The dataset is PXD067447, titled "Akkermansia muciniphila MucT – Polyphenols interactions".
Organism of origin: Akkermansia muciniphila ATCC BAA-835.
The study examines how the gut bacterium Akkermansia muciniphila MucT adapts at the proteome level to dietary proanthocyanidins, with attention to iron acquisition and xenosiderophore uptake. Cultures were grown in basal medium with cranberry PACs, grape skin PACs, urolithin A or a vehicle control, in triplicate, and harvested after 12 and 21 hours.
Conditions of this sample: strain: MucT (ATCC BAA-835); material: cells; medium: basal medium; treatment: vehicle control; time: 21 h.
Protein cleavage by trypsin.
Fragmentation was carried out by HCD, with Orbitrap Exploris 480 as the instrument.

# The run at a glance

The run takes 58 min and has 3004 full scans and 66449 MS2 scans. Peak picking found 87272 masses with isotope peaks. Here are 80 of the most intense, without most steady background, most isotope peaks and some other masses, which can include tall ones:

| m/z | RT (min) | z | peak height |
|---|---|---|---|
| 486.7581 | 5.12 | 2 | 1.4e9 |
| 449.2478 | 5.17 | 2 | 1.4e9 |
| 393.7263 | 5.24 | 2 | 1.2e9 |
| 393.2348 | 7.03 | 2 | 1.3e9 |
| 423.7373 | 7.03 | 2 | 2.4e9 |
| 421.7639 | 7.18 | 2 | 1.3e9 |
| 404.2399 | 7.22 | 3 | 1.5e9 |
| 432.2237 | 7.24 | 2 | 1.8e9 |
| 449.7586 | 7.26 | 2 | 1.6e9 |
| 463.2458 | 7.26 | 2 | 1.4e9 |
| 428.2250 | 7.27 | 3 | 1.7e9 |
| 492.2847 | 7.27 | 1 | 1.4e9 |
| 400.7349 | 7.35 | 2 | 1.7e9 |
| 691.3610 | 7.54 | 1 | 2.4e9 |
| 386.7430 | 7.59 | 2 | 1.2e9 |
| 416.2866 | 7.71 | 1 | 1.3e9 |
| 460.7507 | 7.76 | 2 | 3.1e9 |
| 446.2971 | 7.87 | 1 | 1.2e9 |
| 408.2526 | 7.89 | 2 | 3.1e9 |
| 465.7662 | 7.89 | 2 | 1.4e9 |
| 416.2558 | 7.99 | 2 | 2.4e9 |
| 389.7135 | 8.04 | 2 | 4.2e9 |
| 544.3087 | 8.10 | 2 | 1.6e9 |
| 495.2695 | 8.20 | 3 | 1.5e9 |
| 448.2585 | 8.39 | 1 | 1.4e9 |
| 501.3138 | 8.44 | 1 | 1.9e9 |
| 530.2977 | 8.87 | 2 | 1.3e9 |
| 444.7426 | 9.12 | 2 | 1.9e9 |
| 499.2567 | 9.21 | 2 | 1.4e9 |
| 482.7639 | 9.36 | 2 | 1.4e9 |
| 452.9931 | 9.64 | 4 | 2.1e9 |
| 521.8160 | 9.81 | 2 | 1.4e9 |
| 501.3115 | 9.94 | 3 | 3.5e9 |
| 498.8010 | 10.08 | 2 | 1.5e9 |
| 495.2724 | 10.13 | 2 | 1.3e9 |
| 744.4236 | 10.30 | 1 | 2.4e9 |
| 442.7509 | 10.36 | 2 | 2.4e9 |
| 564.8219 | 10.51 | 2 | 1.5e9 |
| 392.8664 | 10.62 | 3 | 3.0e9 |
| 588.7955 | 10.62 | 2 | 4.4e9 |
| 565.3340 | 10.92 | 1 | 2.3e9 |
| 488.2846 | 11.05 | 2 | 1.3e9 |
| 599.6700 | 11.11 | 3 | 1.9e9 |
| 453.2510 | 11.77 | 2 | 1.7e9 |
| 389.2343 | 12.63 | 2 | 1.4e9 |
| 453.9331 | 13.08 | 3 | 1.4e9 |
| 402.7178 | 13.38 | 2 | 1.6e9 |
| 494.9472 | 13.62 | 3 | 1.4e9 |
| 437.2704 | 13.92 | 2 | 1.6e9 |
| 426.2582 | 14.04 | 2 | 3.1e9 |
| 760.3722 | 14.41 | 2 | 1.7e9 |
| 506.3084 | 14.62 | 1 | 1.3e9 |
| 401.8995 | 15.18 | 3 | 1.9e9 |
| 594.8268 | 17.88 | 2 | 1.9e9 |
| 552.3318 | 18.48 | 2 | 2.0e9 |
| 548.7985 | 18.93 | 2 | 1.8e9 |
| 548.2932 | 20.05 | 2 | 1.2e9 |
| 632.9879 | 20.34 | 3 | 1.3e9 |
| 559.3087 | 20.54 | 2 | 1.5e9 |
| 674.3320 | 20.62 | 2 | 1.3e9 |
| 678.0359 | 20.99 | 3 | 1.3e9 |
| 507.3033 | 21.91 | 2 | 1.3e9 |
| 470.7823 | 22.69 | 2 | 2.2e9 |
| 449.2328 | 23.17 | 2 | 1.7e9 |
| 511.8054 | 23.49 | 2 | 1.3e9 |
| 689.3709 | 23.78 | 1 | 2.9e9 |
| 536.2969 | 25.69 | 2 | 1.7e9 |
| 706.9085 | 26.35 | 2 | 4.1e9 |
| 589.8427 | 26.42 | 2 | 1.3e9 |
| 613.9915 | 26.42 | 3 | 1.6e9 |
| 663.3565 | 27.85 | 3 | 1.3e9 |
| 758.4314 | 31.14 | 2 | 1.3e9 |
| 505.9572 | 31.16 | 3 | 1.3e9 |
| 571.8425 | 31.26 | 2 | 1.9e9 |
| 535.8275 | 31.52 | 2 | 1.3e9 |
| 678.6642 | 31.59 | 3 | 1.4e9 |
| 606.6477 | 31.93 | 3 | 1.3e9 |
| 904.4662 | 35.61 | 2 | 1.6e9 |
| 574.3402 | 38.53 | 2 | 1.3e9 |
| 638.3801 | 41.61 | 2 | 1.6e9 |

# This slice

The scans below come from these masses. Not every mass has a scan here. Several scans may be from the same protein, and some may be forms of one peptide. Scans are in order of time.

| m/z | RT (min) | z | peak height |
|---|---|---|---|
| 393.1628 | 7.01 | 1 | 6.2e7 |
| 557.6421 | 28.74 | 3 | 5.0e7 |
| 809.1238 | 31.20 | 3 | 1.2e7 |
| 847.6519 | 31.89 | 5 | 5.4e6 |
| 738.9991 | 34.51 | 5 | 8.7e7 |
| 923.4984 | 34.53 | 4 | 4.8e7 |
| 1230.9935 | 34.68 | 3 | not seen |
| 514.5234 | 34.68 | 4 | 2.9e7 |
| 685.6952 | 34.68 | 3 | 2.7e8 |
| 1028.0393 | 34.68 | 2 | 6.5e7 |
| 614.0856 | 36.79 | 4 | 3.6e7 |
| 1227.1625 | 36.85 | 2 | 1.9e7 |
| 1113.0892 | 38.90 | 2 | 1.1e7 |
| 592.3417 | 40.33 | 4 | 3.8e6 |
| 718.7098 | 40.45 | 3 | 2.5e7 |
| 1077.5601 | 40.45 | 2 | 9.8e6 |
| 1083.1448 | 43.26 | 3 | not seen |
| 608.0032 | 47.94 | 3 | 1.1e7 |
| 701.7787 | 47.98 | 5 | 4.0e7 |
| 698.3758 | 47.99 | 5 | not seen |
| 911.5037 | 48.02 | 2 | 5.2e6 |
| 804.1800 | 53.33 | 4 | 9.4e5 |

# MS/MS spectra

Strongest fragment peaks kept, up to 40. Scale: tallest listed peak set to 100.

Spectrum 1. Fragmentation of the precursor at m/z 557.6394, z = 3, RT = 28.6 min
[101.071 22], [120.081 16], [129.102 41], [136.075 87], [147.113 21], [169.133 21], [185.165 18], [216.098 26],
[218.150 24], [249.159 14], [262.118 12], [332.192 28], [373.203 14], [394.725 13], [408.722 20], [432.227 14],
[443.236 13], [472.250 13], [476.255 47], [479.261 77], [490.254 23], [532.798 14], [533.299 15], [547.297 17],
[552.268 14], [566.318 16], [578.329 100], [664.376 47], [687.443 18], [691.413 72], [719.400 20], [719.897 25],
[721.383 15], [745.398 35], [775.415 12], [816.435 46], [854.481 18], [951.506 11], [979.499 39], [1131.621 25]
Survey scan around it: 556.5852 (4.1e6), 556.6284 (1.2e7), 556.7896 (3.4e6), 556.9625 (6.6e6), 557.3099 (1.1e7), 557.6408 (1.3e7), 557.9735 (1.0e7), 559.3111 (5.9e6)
Call: TNQPVSDELLDKIAK
Confidence: strong
Other contenders: none found
Source protein: D-3-phosphoglycerate dehydrogenase (Amuc_0705, B2UQ07)
Peak annotations:
[101.071 22] (immonium Q), [120.081 16] (?), [129.102 41] (y1-H2O), [136.075 87] (?), [147.113 21] (y1), [169.133 21] (?), [185.165 18] (?), [216.098 26] (b2),
[218.150 24] (y2), [249.159 14] (?), [262.118 12] (?), [332.192 28] (?), [373.203 14] (?), [394.725 13] (?), [408.722 20] (?), [432.227 14] (?),
[443.236 13] (?), [472.250 13] (?), [476.255 47] (?), [479.261 77] (?), [490.254 23] (?), [532.798 14] (?), [533.299 15] (?), [547.297 17] (?),
[552.268 14] (?), [566.318 16] (y10++), [578.329 100] (?), [664.376 47] (y12++), [687.443 18] (y6), [691.413 72] (?), [719.400 20] (y13-H2O++), [719.897 25] (y13-NH3++),
[721.383 15] (?), [745.398 35] (?), [775.415 12] (?), [816.435 46] (?), [854.481 18] (?), [951.506 11] (?), [979.499 39] (?), [1131.621 25] (y10)
Likely also present: TKRPFDAYLVFNAK, 3+, precursor 557.31. Ions: y3 332.192, y4 479.261, y5 578.329, y6 691.413, b6 745.398, b7 816.435, y7 854.481, b8 979.499

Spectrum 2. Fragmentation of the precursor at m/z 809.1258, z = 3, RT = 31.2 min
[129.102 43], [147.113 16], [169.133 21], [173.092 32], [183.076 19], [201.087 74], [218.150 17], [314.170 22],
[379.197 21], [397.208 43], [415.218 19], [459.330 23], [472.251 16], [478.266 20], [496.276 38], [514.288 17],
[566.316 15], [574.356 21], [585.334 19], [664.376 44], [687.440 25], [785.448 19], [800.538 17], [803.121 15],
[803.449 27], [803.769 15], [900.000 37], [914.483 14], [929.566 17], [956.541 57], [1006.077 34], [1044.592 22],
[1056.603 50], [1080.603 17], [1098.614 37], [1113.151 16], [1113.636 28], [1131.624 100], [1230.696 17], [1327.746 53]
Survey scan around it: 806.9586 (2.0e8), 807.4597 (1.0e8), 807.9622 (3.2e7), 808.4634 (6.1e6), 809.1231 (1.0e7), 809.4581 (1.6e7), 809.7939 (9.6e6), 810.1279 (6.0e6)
Compared with scan 1, this peptide measures about 754.46 Da heavier. Recurring here: that scan's y1, y2, y6, y10, y10++ and y12++.
Call: EALTVIKTNQPVSDELLDKIAK
Confidence: very strong
Other contenders: none found
Source protein: D-3-phosphoglycerate dehydrogenase (Amuc_0705, B2UQ07)
Peak annotations:
[129.102 43] (y1-H2O), [147.113 16] (y1), [169.133 21] (?), [173.092 32] (a2), [183.076 19] (b2-H2O), [201.087 74] (b2), [218.150 17] (y2), [314.170 22] (b3),
[379.197 21] (?), [397.208 43] (b4-H2O), [415.218 19] (b4), [459.330 23] (y4), [472.251 16] (int KTNQ), [478.266 20] (?), [496.276 38] (b5-H2O), [514.288 17] (b5),
[566.316 15] (y10++), [574.356 21] (y5), [585.334 19] (?), [664.376 44] (y12++), [687.440 25] (y6), [785.448 19] (?), [800.538 17] (?), [803.121 15] (parent-H2O+++),
[803.449 27] (parent-NH3+++), [803.769 15] (?), [900.000 37] (y16++), [914.483 14] (?), [929.566 17] (y8), [956.541 57] (y17++), [1006.077 34] (y18++), [1044.592 22] (y9),
[1056.603 50] (y19++), [1080.603 17] (b10-H2O), [1098.614 37] (b10), [1113.151 16] (y20++), [1113.636 28] (?), [1131.624 100] (y10), [1230.696 17] (y11), [1327.746 53] (y12)

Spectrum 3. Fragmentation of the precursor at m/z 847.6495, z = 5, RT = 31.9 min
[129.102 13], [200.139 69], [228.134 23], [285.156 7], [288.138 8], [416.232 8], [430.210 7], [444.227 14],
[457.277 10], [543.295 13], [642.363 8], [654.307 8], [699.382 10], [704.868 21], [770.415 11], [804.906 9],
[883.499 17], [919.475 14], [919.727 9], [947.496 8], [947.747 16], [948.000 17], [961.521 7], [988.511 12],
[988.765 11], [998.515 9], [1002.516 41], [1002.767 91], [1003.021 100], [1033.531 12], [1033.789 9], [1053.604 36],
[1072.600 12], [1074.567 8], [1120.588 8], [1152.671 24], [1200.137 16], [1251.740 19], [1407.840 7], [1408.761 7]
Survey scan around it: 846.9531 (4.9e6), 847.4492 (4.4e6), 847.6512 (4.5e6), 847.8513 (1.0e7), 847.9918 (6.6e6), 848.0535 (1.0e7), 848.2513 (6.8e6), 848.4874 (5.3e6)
Call: NIGYLTDVHPKDAPGEKPSAPIADLILPHLGANTREANTK
Confidence: weak
Other contenders: none found
Source protein: D-3-phosphoglycerate dehydrogenase (Amuc_0705, B2UQ07), if the peptide is right
Peak annotations:
[129.102 13] (y1-H2O), [200.139 69] (a2), [228.134 23] (b2), [285.156 7] (b3), [288.138 8] (?), [416.232 8] (?), [430.210 7] (b4-H2O), [444.227 14] (?),
[457.277 10] (?), [543.295 13] (b5-H2O), [642.363 8] (?), [654.307 8] (?), [699.382 10] (?), [704.868 21] (y13++), [770.415 11] (?), [804.906 9] (?),
[883.499 17] (?), [919.475 14] (?), [919.727 9] (?), [947.496 8] (?), [947.747 16] (?), [948.000 17] (?), [961.521 7] (?), [988.511 12] (?),
[988.765 11] (?), [998.515 9] (?), [1002.516 41] (?), [1002.767 91] (?), [1003.021 100] (?), [1033.531 12] (?), [1033.789 9] (?), [1053.604 36] (?),
[1072.600 12] (y20++), [1074.567 8] (y31+++), [1120.588 8] (?), [1152.671 24] (?), [1200.137 16] (y23++), [1251.740 19] (?), [1407.840 7] (?), [1408.761 7] (?)

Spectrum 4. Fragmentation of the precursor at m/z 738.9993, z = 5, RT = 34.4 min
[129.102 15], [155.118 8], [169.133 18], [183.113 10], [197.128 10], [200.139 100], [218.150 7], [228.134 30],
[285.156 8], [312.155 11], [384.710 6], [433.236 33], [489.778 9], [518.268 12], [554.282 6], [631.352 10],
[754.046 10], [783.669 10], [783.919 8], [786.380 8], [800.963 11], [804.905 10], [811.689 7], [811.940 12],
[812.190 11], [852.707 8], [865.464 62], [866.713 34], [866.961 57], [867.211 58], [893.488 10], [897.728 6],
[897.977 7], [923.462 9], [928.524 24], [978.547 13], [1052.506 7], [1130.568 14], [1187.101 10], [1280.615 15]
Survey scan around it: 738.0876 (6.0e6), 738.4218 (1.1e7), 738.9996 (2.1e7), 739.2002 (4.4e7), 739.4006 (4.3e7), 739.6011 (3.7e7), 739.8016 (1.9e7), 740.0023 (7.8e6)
Call: NIGYLTDVHPKDAPGEKPSAPIADLILPHLGANTR
Confidence: strong
Other contenders: none found
Source protein: D-3-phosphoglycerate dehydrogenase (Amuc_0705, B2UQ07)
Peak annotations:
[129.102 15] (?), [155.118 8] (?), [169.133 18] (?), [183.113 10] (?), [197.128 10] (?), [200.139 100] (a2), [218.150 7] (?), [228.134 30] (b2),
[285.156 8] (b3), [312.155 11] (?), [384.710 6] (y7++), [433.236 33] (y8++), [489.778 9] (y9++), [518.268 12] (y5), [554.282 6] (?), [631.352 10] (y6),
[754.046 10] (?), [783.669 10] (?), [783.919 8] (?), [786.380 8] (?), [800.963 11] (y15++), [804.905 10] (?), [811.689 7] (?), [811.940 12] (?),
[812.190 11] (?), [852.707 8] (?), [865.464 62] (y8), [866.713 34] (?), [866.961 57] (?), [867.211 58] (?), [893.488 10] (y26+++), [897.728 6] (?),
[897.977 7] (?), [923.462 9] (?), [928.524 24] (y18++), [978.547 13] (y9), [1052.506 7] (?), [1130.568 14] (?), [1187.101 10] (?), [1280.615 15] (?)

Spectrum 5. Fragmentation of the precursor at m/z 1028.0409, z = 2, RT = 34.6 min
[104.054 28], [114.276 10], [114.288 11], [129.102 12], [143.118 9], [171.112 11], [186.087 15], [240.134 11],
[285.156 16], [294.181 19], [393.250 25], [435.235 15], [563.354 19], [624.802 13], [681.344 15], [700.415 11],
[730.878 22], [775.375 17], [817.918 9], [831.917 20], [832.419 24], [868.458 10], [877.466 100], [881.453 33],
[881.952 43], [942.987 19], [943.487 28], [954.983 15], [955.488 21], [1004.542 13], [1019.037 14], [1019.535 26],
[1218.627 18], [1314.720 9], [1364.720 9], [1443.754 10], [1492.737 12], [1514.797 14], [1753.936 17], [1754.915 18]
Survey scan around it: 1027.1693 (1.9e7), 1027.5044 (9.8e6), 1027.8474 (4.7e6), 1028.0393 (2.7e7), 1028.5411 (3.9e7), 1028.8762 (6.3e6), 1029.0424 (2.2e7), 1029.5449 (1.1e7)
Call: GLMPAAAEESLREHGIVFK
Confidence: very strong
Other contenders: none found
Source protein: D-3-phosphoglycerate dehydrogenase (Amuc_0705, B2UQ07)
Peak annotations:
[104.054 28] (immonium M), [114.276 10] (?), [114.288 11] (?), [129.102 12] (y1-H2O), [143.118 9] (a2), [171.112 11] (b2), [186.087 15] (?), [240.134 11] (int PAA),
[285.156 16] (?), [294.181 19] (y2), [393.250 25] (y3), [435.235 15] (?), [563.354 19] (y5), [624.802 13] (?), [681.344 15] (?), [700.415 11] (y6),
[730.878 22] (?), [775.375 17] (b15++), [817.918 9] (?), [831.917 20] (b16++), [832.419 24] (b16++ M+1), [868.458 10] (y16-H2O++), [877.466 100] (y16++), [881.453 33] (b17++),
[881.952 43] (b17++ M+1), [942.987 19] (y17++), [943.487 28] (y17++ M+1), [954.983 15] (b18++), [955.488 21] (b18++ M+1), [1004.542 13] (?), [1019.037 14] (parent-H2O++), [1019.535 26] (parent-NH3++),
[1218.627 18] (?), [1314.720 9] (y11), [1364.720 9] (?), [1443.754 10] (y12), [1492.737 12] (b14), [1514.797 14] (y13), [1753.936 17] (y16), [1754.915 18] (?)
Likely also present: ANVFSKPDFQKEAQKNFVLVELDYPR, 3+, precursor 1028.21. Ions: b2 186.087, b3 285.156, y3 435.235, y8 1004.542, y11 1364.720

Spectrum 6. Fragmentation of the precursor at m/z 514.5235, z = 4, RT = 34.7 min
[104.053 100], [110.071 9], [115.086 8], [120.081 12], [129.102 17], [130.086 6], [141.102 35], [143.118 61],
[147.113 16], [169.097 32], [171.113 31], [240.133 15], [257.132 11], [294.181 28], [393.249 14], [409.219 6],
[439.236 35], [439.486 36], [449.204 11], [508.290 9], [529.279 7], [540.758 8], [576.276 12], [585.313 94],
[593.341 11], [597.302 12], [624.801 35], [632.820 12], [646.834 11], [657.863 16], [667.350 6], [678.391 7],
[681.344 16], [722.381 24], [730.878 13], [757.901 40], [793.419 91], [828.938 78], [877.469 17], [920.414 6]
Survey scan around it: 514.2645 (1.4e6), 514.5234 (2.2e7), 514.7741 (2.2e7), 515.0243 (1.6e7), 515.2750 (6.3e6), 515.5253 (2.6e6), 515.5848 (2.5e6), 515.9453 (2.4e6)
Same neutral mass as scan 5, at another charge and at about the same time. The peaks in common include that scan's b2, y2, y3 and y16++.
Call: GLMPAAAEESLREHGIVFK
Confidence: very strong
Other contenders: none found
Source protein: D-3-phosphoglycerate dehydrogenase (Amuc_0705, B2UQ07)
Peak annotations:
[104.053 100] (immonium M), [110.071 9] (immonium H), [115.086 8] (?), [120.081 12] (immonium F), [129.102 17] (y1-H2O), [130.086 6] (y1-NH3), [141.102 35] (int PA-CO), [143.118 61] (a2),
[147.113 16] (y1), [169.097 32] (int PA), [171.113 31] (b2), [240.133 15] (int PAA), [257.132 11] (?), [294.181 28] (y2), [393.249 14] (y3), [409.219 6] (?),
[439.236 35] (y16++++), [439.486 36] (y16++++ M+1), [449.204 11] (?), [508.290 9] (?), [529.279 7] (y14+++), [540.758 8] (?), [576.276 12] (?), [585.313 94] (y16+++),
[593.341 11] (y10++), [597.302 12] (?), [624.801 35] (?), [632.820 12] (?), [646.834 11] (?), [657.863 16] (y11++), [667.350 6] (?), [678.391 7] (?),
[681.344 16] (?), [722.381 24] (y12++), [730.878 13] (?), [757.901 40] (y13++), [793.419 91] (y14++), [828.938 78] (y15++), [877.469 17] (y16++), [920.414 6] (?)

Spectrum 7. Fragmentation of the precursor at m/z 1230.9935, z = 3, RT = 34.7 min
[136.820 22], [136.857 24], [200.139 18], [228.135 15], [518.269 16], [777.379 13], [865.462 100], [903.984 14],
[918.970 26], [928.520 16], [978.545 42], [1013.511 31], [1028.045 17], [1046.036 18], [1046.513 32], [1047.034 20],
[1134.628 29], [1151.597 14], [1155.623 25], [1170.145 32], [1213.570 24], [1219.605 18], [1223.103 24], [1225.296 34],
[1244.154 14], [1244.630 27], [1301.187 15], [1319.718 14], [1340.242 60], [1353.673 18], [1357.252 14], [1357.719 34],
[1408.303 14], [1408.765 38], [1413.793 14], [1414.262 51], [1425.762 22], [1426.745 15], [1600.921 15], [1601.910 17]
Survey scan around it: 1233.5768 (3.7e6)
Same neutral mass as scan 4, at another charge and at about the same time. The peaks in common include scan 4's b2, y5, y8, y9 and y18++.
Call: NIGYLTDVHPKDAPGEKPSAPIADLILPHLGANTR
Confidence: strong
Other contenders: none found
Source protein: D-3-phosphoglycerate dehydrogenase (Amuc_0705, B2UQ07)
Peak annotations:
[136.820 22] (?), [136.857 24] (?), [200.139 18] (a2), [228.135 15] (b2), [518.269 16] (y5), [777.379 13] (b7), [865.462 100] (y8), [903.984 14] (?),
[918.970 26] (?), [928.520 16] (y18++), [978.545 42] (y9), [1013.511 31] (b9), [1028.045 17] (?), [1046.036 18] (b20++), [1046.513 32] (?), [1047.034 20] (?),
[1134.628 29] (?), [1151.597 14] (?), [1155.623 25] (?), [1170.145 32] (?), [1213.570 24] (?), [1219.605 18] (?), [1223.103 24] (?), [1225.296 34] (parent-NH3+++),
[1244.154 14] (b24++), [1244.630 27] (?), [1301.187 15] (?), [1319.718 14] (y12), [1340.242 60] (?), [1353.673 18] (b12), [1357.252 14] (?), [1357.719 34] (?),
[1408.303 14] (?), [1408.765 38] (?), [1413.793 14] (?), [1414.262 51] (?), [1425.762 22] (?), [1426.745 15] (?), [1600.921 15] (y15), [1601.910 17] (?)

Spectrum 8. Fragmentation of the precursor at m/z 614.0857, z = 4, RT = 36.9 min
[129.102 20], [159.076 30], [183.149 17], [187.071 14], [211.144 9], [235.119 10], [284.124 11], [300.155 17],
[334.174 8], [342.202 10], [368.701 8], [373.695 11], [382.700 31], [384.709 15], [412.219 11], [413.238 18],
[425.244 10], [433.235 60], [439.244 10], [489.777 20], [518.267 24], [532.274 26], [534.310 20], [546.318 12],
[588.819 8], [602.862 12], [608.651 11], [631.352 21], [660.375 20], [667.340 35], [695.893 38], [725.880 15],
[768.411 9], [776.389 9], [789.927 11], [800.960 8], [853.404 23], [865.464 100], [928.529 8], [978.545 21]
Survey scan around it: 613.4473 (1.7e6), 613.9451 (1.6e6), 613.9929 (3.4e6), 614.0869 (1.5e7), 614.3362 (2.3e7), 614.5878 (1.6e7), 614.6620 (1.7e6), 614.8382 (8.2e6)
Relative to scan 7, the neutral mass is about 1237.64 Da lighter. Recurring here: scan 7's y5, y8, y9 and y18++.
Call: DAPGEKPSAPIADLILPHLGANTR
Confidence: very strong
Other contenders: none found
Source protein: D-3-phosphoglycerate dehydrogenase (Amuc_0705, B2UQ07)
Peak annotations:
[129.102 20] (?), [159.076 30] (a2), [183.149 17] (int PI-CO), [187.071 14] (b2), [211.144 9] (int PI), [235.119 10] (int PH), [284.124 11] (b3), [300.155 17] (int IAD),
[334.174 8] (?), [342.202 10] (int DLI), [368.701 8] (?), [373.695 11] (?), [382.700 31] (?), [384.709 15] (y7++), [412.219 11] (int PGEK), [413.238 18] (int IADL),
[425.244 10] (?), [433.235 60] (y8++), [439.244 10] (?), [489.777 20] (y9++), [518.267 24] (y5), [532.274 26] (b11++), [534.310 20] (y15+++), [546.318 12] (y10++),
[588.819 8] (?), [602.862 12] (y11++), [608.651 11] (?), [631.352 21] (y6), [660.375 20] (y12++), [667.340 35] (?), [695.893 38] (y13++), [725.880 15] (?),
[768.411 9] (y7), [776.389 9] (?), [789.927 11] (?), [800.960 8] (y15++), [853.404 23] (b9), [865.464 100] (y8), [928.529 8] (y18++), [978.545 21] (y9)

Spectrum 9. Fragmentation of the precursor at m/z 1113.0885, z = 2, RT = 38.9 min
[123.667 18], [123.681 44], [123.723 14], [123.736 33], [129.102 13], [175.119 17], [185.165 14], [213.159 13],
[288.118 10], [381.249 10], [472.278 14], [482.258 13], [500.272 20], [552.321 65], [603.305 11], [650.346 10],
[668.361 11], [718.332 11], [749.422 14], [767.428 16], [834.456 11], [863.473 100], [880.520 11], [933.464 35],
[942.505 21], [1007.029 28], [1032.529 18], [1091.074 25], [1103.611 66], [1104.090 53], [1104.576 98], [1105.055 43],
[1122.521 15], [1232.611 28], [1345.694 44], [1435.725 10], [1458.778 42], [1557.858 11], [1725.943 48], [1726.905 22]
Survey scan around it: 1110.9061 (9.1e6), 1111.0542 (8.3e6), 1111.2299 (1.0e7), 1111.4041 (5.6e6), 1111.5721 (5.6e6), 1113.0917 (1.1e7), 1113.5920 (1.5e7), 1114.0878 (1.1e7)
Call: LNNFNGLYADLRGTTLC(pam)LR
Confidence: very weak
Other contenders: none found
Source protein: D-3-phosphoglycerate dehydrogenase (Amuc_0705, B2UQ07), if the peptide is right
Peak annotations:
[123.667 18] (?), [123.681 44] (?), [123.723 14] (?), [123.736 33] (?), [129.102 13] (?), [175.119 17] (y1), [185.165 14] (?), [213.159 13] (?),
[288.118 10] (?), [381.249 10] (?), [472.278 14] (?), [482.258 13] (?), [500.272 20] (?), [552.321 65] (y9++), [603.305 11] (?), [650.346 10] (?),
[668.361 11] (?), [718.332 11] (?), [749.422 14] (?), [767.428 16] (?), [834.456 11] (y7), [863.473 100] (?), [880.520 11] (?), [933.464 35] (?),
[942.505 21] (?), [1007.029 28] (?), [1032.529 18] (?), [1091.074 25] (?), [1103.611 66] (?), [1104.090 53] (?), [1104.576 98] (parent-NH3++), [1105.055 43] (?),
[1122.521 15] (b10), [1232.611 28] (?), [1345.694 44] (?), [1435.725 10] (y12-NH3), [1458.778 42] (?), [1557.858 11] (?), [1725.943 48] (?), [1726.905 22] (?)

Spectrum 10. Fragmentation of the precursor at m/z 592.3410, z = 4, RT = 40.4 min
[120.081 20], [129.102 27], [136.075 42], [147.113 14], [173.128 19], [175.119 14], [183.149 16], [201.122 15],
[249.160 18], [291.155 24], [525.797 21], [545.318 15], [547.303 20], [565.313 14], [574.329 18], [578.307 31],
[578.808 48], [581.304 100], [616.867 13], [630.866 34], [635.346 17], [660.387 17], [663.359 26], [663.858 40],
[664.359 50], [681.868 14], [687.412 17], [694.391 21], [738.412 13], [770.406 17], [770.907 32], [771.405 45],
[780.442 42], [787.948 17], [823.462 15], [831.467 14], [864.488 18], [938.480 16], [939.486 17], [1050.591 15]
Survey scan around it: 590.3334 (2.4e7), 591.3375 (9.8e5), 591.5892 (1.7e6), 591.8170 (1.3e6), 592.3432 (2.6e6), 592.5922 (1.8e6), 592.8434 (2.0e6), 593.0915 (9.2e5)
Call: IFRKWFTAPILEGLLPHAEK
Confidence: strong
Other contenders: none found
Source protein: D-3-phosphoglycerate dehydrogenase (Amuc_0705, B2UQ07)
Peak annotations:
[120.081 20] (immonium F), [129.102 27] (y1-H2O), [136.075 42] (?), [147.113 14] (y1), [173.128 19] (?), [175.119 14] (?), [183.149 16] (?), [201.122 15] (?),
[249.160 18] (?), [291.155 24] (y5++), [525.797 21] (b8++), [545.318 15] (?), [547.303 20] (?), [565.313 14] (b9-H2O++), [574.329 18] (b9++), [578.307 31] (?),
[578.808 48] (?), [581.304 100] (y5), [616.867 13] (?), [630.866 34] (b10++), [635.346 17] (?), [660.387 17] (?), [663.359 26] (?), [663.858 40] (?),
[664.359 50] (?), [681.868 14] (?), [687.412 17] (b11++), [694.391 21] (y6), [738.412 13] (?), [770.406 17] (?), [770.907 32] (?), [771.405 45] (?),
[780.442 42] (b13++), [787.948 17] (?), [823.462 15] (?), [831.467 14] (?), [864.488 18] (y8), [938.480 16] (?), [939.486 17] (?), [1050.591 15] (b8)

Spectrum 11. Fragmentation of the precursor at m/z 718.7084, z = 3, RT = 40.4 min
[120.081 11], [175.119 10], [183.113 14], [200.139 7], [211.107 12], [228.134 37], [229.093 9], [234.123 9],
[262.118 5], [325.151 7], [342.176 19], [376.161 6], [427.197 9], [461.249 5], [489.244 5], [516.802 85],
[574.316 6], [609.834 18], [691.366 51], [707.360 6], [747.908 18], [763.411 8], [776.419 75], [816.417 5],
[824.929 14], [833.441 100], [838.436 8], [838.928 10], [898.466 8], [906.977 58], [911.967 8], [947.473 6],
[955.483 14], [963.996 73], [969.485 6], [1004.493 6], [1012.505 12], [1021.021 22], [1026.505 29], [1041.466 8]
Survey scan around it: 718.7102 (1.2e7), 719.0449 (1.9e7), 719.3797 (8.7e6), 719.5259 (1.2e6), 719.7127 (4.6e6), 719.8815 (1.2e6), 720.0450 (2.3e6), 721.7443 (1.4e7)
Call: LNNFNGLYADLRGTTLCLR
Confidence: very strong
Other contenders: none found
Source protein: D-3-phosphoglycerate dehydrogenase (Amuc_0705, B2UQ07)
Peak annotations:
[120.081 11] (immonium F), [175.119 10] (y1), [183.113 14] (?), [200.139 7] (a2), [211.107 12] (b2-NH3), [228.134 37] (b2), [229.093 9] (int NN), [234.123 9] (int NF-CO),
[262.118 5] (int NF), [325.151 7] (b3-NH3), [342.176 19] (b3), [376.161 6] (int NNF), [427.197 9] (?), [461.249 5] (a4), [489.244 5] (b4), [516.802 85] (y9++),
[574.316 6] (y10++), [609.834 18] (y11++), [691.366 51] (y12++), [707.360 6] (?), [747.908 18] (y13++), [763.411 8] (y7), [776.419 75] (y14++), [816.417 5] (?),
[824.929 14] (y15-NH3++), [833.441 100] (y15++), [838.436 8] (?), [838.928 10] (?), [898.466 8] (y16-NH3++), [906.977 58] (y16++), [911.967 8] (?), [947.473 6] (?),
[955.483 14] (y17-NH3++), [963.996 73] (y17++), [969.485 6] (?), [1004.493 6] (?), [1012.505 12] (y18-NH3++), [1021.021 22] (y18++), [1026.505 29] (?), [1041.466 8] (?)

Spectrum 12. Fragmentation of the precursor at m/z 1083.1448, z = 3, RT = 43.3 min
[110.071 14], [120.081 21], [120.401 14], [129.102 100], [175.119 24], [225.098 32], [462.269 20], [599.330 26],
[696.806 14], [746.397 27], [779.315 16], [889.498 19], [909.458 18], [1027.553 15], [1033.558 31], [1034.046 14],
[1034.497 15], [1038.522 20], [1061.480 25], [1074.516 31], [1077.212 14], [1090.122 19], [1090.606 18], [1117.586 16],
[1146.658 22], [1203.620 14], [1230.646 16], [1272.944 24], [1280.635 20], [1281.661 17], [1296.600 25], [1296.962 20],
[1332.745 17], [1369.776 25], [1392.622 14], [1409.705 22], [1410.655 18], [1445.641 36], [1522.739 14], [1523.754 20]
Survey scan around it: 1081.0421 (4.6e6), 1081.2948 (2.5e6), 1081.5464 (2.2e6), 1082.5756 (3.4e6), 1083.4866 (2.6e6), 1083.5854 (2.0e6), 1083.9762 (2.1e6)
Call: DDKPYEDSITLDVAMEEEEEYFHTSVR
Confidence: strong
Other contenders: none found
Source protein: D-3-phosphoglycerate dehydrogenase (Amuc_0705, B2UQ07)
Peak annotations:
[110.071 14] (immonium H), [120.081 21] (immonium F), [120.401 14] (?), [129.102 100] (?), [175.119 24] (y1), [225.098 32] (?), [462.269 20] (y4), [599.330 26] (y5),
[696.806 14] (b12++), [746.397 27] (y6), [779.315 16] (?), [889.498 19] (?), [909.458 18] (y7), [1027.553 15] (?), [1033.558 31] (?), [1034.046 14] (?),
[1034.497 15] (?), [1038.522 20] (?), [1061.480 25] (?), [1074.516 31] (?), [1077.212 14] (?), [1090.122 19] (?), [1090.606 18] (?), [1117.586 16] (?),
[1146.658 22] (?), [1203.620 14] (?), [1230.646 16] (?), [1272.944 24] (?), [1280.635 20] (?), [1281.661 17] (?), [1296.600 25] (y10), [1296.962 20] (?),
[1332.745 17] (?), [1369.776 25] (?), [1392.622 14] (b12), [1409.705 22] (?), [1410.655 18] (?), [1445.641 36] (?), [1522.739 14] (?), [1523.754 20] (?)

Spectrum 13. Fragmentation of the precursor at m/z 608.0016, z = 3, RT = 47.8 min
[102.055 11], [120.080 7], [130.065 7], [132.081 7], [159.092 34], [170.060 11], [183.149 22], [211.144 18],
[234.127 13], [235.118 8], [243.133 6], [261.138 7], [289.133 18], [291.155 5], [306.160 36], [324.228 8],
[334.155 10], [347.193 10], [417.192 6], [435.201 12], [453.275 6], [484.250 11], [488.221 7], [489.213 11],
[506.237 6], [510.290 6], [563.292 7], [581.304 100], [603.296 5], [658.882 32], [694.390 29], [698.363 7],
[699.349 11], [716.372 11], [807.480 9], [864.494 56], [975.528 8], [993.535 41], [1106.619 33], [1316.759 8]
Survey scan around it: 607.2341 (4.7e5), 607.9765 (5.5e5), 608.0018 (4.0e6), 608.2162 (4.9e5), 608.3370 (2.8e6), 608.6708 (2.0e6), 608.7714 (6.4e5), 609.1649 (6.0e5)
Compared with scan 10, the neutral mass is about 544.35 Da lighter. Shared peaks include that scan's y5, y5++, y6 and y8. Moved by the same mass: that scan's b8 to 506.237 (b4 here).
Call: WFTAPILEGLLPHAEK
Confidence: very strong
Other contenders: none found
Source protein: D-3-phosphoglycerate dehydrogenase (Amuc_0705, B2UQ07)
Peak annotations:
[102.055 11] (immonium E), [120.080 7] (immonium F), [130.065 7] (?), [132.081 7] (?), [159.092 34] (immonium W), [170.060 11] (?), [183.149 22] (int PI-CO), [211.144 18] (int PI),
[234.127 13] (?), [235.118 8] (int PH), [243.133 6] (int LE), [261.138 7] (?), [289.133 18] (?), [291.155 5] (y5++), [306.160 36] (a2), [324.228 8] (int PIL),
[334.155 10] (b2), [347.193 10] (y3), [417.192 6] (b3-H2O), [435.201 12] (b3), [453.275 6] (?), [484.250 11] (y4), [488.221 7] (?), [489.213 11] (?),
[506.237 6] (b4), [510.290 6] (int PILEG), [563.292 7] (y5-H2O), [581.304 100] (y5), [603.296 5] (b5), [658.882 32] (y12++), [694.390 29] (y6), [698.363 7] (b6-H2O),
[699.349 11] (?), [716.372 11] (b6), [807.480 9] (y7), [864.494 56] (y8), [975.528 8] (y9-H2O), [993.535 41] (y9), [1106.619 33] (y10), [1316.759 8] (y12)

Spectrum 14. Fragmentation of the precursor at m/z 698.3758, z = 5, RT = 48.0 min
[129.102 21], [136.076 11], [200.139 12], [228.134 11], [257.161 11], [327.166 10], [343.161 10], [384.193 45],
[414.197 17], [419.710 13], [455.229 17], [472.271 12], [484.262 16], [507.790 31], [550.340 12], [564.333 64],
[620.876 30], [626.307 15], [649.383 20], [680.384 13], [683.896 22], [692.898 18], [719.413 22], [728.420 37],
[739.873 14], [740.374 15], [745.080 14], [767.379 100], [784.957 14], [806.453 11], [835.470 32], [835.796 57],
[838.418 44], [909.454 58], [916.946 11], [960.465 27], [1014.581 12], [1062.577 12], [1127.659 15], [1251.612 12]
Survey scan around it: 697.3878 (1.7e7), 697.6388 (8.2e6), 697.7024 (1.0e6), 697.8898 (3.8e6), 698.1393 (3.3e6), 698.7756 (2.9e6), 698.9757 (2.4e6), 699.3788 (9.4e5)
Call: YKDRPGIIALIGSALSSN(-nh3)GINIDNIAAPADHATR
Confidence: very weak
Other contenders: none found
Source protein: D-3-phosphoglycerate dehydrogenase (Amuc_0705, B2UQ07), if the peptide is right
Peak annotations:
[129.102 21] (?), [136.076 11] (immonium Y), [200.139 12] (int IN-CO), [228.134 11] (int IN), [257.161 11] (?), [327.166 10] (?), [343.161 10] (int NID), [384.193 45] (y7++),
[414.197 17] (int DNIA), [419.710 13] (y8++), [455.229 17] (y9++), [472.271 12] (b8++), [484.262 16] (y4), [507.790 31] (b9++), [550.340 12] (?), [564.333 64] (b10++),
[620.876 30] (b11++), [626.307 15] (y12++), [649.383 20] (b12++), [680.384 13] (?), [683.896 22] (b13-H2O++), [692.898 18] (b13++), [719.413 22] (b14-H2O++), [728.420 37] (b14++),
[739.873 14] (y14++), [740.374 15] (y14++ M+1), [745.080 14] (?), [767.379 100] (y7), [784.957 14] (b15++), [806.453 11] (?), [835.470 32] (?), [835.796 57] (?),
[838.418 44] (y8), [909.454 58] (y9), [916.946 11] (y18++), [960.465 27] (y19++), [1014.581 12] (b9), [1062.577 12] (b21++), [1127.659 15] (b10), [1251.612 12] (y12)

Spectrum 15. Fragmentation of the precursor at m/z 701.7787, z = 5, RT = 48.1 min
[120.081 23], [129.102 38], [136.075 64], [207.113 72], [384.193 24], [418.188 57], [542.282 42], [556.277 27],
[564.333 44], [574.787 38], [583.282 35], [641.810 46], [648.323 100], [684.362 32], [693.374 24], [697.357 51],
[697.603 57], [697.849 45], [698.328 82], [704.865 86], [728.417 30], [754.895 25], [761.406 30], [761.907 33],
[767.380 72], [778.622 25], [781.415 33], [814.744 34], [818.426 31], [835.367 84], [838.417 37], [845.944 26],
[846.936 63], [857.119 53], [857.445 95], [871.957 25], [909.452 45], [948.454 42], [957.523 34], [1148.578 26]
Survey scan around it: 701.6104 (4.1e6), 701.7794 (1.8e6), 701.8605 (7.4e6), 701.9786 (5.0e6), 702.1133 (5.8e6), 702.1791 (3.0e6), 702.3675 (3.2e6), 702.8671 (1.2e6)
Call: YKDRPGIIALIGSALSSNGINIDNIAAPADHATR
Confidence: weak
Other contenders: none found
Source protein: D-3-phosphoglycerate dehydrogenase (Amuc_0705, B2UQ07), if the peptide is right
Peak annotations:
[120.081 23] (?), [129.102 38] (?), [136.075 64] (immonium Y), [207.113 72] (?), [384.193 24] (y7++), [418.188 57] (?), [542.282 42] (?), [556.277 27] (?),
[564.333 44] (b10++), [574.787 38] (?), [583.282 35] (?), [641.810 46] (?), [648.323 100] (?), [684.362 32] (?), [693.374 24] (?), [697.357 51] (?),
[697.603 57] (?), [697.849 45] (?), [698.328 82] (?), [704.865 86] (?), [728.417 30] (b14++), [754.895 25] (?), [761.406 30] (?), [761.907 33] (?),
[767.380 72] (y7), [778.622 25] (?), [781.415 33] (?), [814.744 34] (?), [818.426 31] (?), [835.367 84] (?), [838.417 37] (y8), [845.944 26] (?),
[846.936 63] (?), [857.119 53] (?), [857.445 95] (?), [871.957 25] (?), [909.452 45] (y9), [948.454 42] (?), [957.523 34] (b19++), [1148.578 26] (?)

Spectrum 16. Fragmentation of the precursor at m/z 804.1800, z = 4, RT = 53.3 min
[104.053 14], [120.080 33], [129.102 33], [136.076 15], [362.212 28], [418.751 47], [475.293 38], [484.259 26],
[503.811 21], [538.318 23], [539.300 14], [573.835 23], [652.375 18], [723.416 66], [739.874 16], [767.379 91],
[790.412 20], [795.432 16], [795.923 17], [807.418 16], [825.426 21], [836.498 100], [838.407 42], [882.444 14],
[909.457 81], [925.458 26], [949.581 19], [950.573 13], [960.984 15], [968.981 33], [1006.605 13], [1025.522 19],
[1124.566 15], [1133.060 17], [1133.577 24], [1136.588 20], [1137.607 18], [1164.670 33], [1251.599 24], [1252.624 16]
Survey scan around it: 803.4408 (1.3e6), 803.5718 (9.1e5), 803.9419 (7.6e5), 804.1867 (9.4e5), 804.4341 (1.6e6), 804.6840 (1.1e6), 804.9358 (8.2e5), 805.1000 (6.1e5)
Call: DRPGIIALIGSALSSNGINIDNIAAPADHATR
Confidence: very strong
Other contenders: none found
Source protein: D-3-phosphoglycerate dehydrogenase (Amuc_0705, B2UQ07)
Peak annotations:
[104.053 14] (?), [120.080 33] (?), [129.102 33] (?), [136.076 15] (?), [362.212 28] (b7++), [418.751 47] (b8++), [475.293 38] (b9++), [484.259 26] (y4),
[503.811 21] (b10++), [538.318 23] (b11-H2O++), [539.300 14] (b5), [573.835 23] (b12-H2O++), [652.375 18] (b6), [723.416 66] (b7), [739.874 16] (y14++), [767.379 91] (y7),
[790.412 20] (?), [795.432 16] (?), [795.923 17] (?), [807.418 16] (?), [825.426 21] (?), [836.498 100] (b8), [838.407 42] (y8), [882.444 14] (?),
[909.457 81] (y9), [925.458 26] (y18++), [949.581 19] (b9), [950.573 13] (?), [960.984 15] (?), [968.981 33] (y19++), [1006.605 13] (b10), [1025.522 19] (y20++),
[1124.566 15] (y23-NH3++), [1133.060 17] (y23++), [1133.577 24] (?), [1136.588 20] (y11), [1137.607 18] (?), [1164.670 33] (b12), [1251.599 24] (y12), [1252.624 16] (?)

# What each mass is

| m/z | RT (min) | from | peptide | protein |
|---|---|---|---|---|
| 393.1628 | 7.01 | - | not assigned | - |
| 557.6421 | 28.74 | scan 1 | TNQPVSDELLDKIAK | D-3-phosphoglycerate dehydrogenase (B2UQ07) |
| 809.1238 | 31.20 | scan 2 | EALTVIKTNQPVSDELLDKIAK | D-3-phosphoglycerate dehydrogenase (B2UQ07) |
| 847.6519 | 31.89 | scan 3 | NIGYLTDVHPKDAPGEKPSAPIADLILPHLGANTREANTK (uncertain) | D-3-phosphoglycerate dehydrogenase (B2UQ07), if the peptide is right |
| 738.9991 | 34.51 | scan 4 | NIGYLTDVHPKDAPGEKPSAPIADLILPHLGANTR | D-3-phosphoglycerate dehydrogenase (B2UQ07) |
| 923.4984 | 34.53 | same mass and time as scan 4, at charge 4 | NIGYLTDVHPKDAPGEKPSAPIADLILPHLGANTR | D-3-phosphoglycerate dehydrogenase (B2UQ07) |
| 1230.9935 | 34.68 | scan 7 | NIGYLTDVHPKDAPGEKPSAPIADLILPHLGANTR | D-3-phosphoglycerate dehydrogenase (B2UQ07) |
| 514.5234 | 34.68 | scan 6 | GLMPAAAEESLREHGIVFK | D-3-phosphoglycerate dehydrogenase (B2UQ07) |
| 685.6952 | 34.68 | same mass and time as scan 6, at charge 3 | GLMPAAAEESLREHGIVFK | D-3-phosphoglycerate dehydrogenase (B2UQ07) |
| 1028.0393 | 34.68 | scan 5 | GLMPAAAEESLREHGIVFK | D-3-phosphoglycerate dehydrogenase (B2UQ07) |
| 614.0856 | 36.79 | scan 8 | DAPGEKPSAPIADLILPHLGANTR | D-3-phosphoglycerate dehydrogenase (B2UQ07) |
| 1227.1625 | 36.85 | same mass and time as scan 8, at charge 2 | DAPGEKPSAPIADLILPHLGANTR | D-3-phosphoglycerate dehydrogenase (B2UQ07) |
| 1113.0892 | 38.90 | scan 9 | LNNFNGLYADLRGTTLC(pam)LR (only a guess) | D-3-phosphoglycerate dehydrogenase (B2UQ07), if the peptide is right |
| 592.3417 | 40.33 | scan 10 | IFRKWFTAPILEGLLPHAEK | D-3-phosphoglycerate dehydrogenase (B2UQ07) |
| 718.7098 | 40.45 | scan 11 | LNNFNGLYADLRGTTLCLR | D-3-phosphoglycerate dehydrogenase (B2UQ07) |
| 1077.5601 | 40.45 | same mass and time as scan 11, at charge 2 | LNNFNGLYADLRGTTLCLR | D-3-phosphoglycerate dehydrogenase (B2UQ07) |
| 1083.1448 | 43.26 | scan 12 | DDKPYEDSITLDVAMEEEEEYFHTSVR | D-3-phosphoglycerate dehydrogenase (B2UQ07) |
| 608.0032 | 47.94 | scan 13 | WFTAPILEGLLPHAEK | D-3-phosphoglycerate dehydrogenase (B2UQ07) |
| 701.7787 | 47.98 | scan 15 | YKDRPGIIALIGSALSSNGINIDNIAAPADHATR (uncertain) | D-3-phosphoglycerate dehydrogenase (B2UQ07), if the peptide is right |
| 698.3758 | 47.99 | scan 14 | YKDRPGIIALIGSALSSN(-nh3)GINIDNIAAPADHATR (only a guess) | D-3-phosphoglycerate dehydrogenase (B2UQ07), if the peptide is right |
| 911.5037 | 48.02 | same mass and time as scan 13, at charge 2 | WFTAPILEGLLPHAEK | D-3-phosphoglycerate dehydrogenase (B2UQ07) |
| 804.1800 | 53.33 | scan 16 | DRPGIIALIGSALSSNGINIDNIAAPADHATR | D-3-phosphoglycerate dehydrogenase (B2UQ07) |

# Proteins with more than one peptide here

- Scans 1, 2, 4, 5, 6, 7, 8, 10, 11, 12, 13 and 16: 10 peptides of D-3-phosphoglycerate dehydrogenase (Amuc_0705, B2UQ07). These scans cover residues 248-282, 354-392, 398-424, 437-455 and 458-511 of its 523 residues. Scans 3, 9, 14 and 15 may belong here too.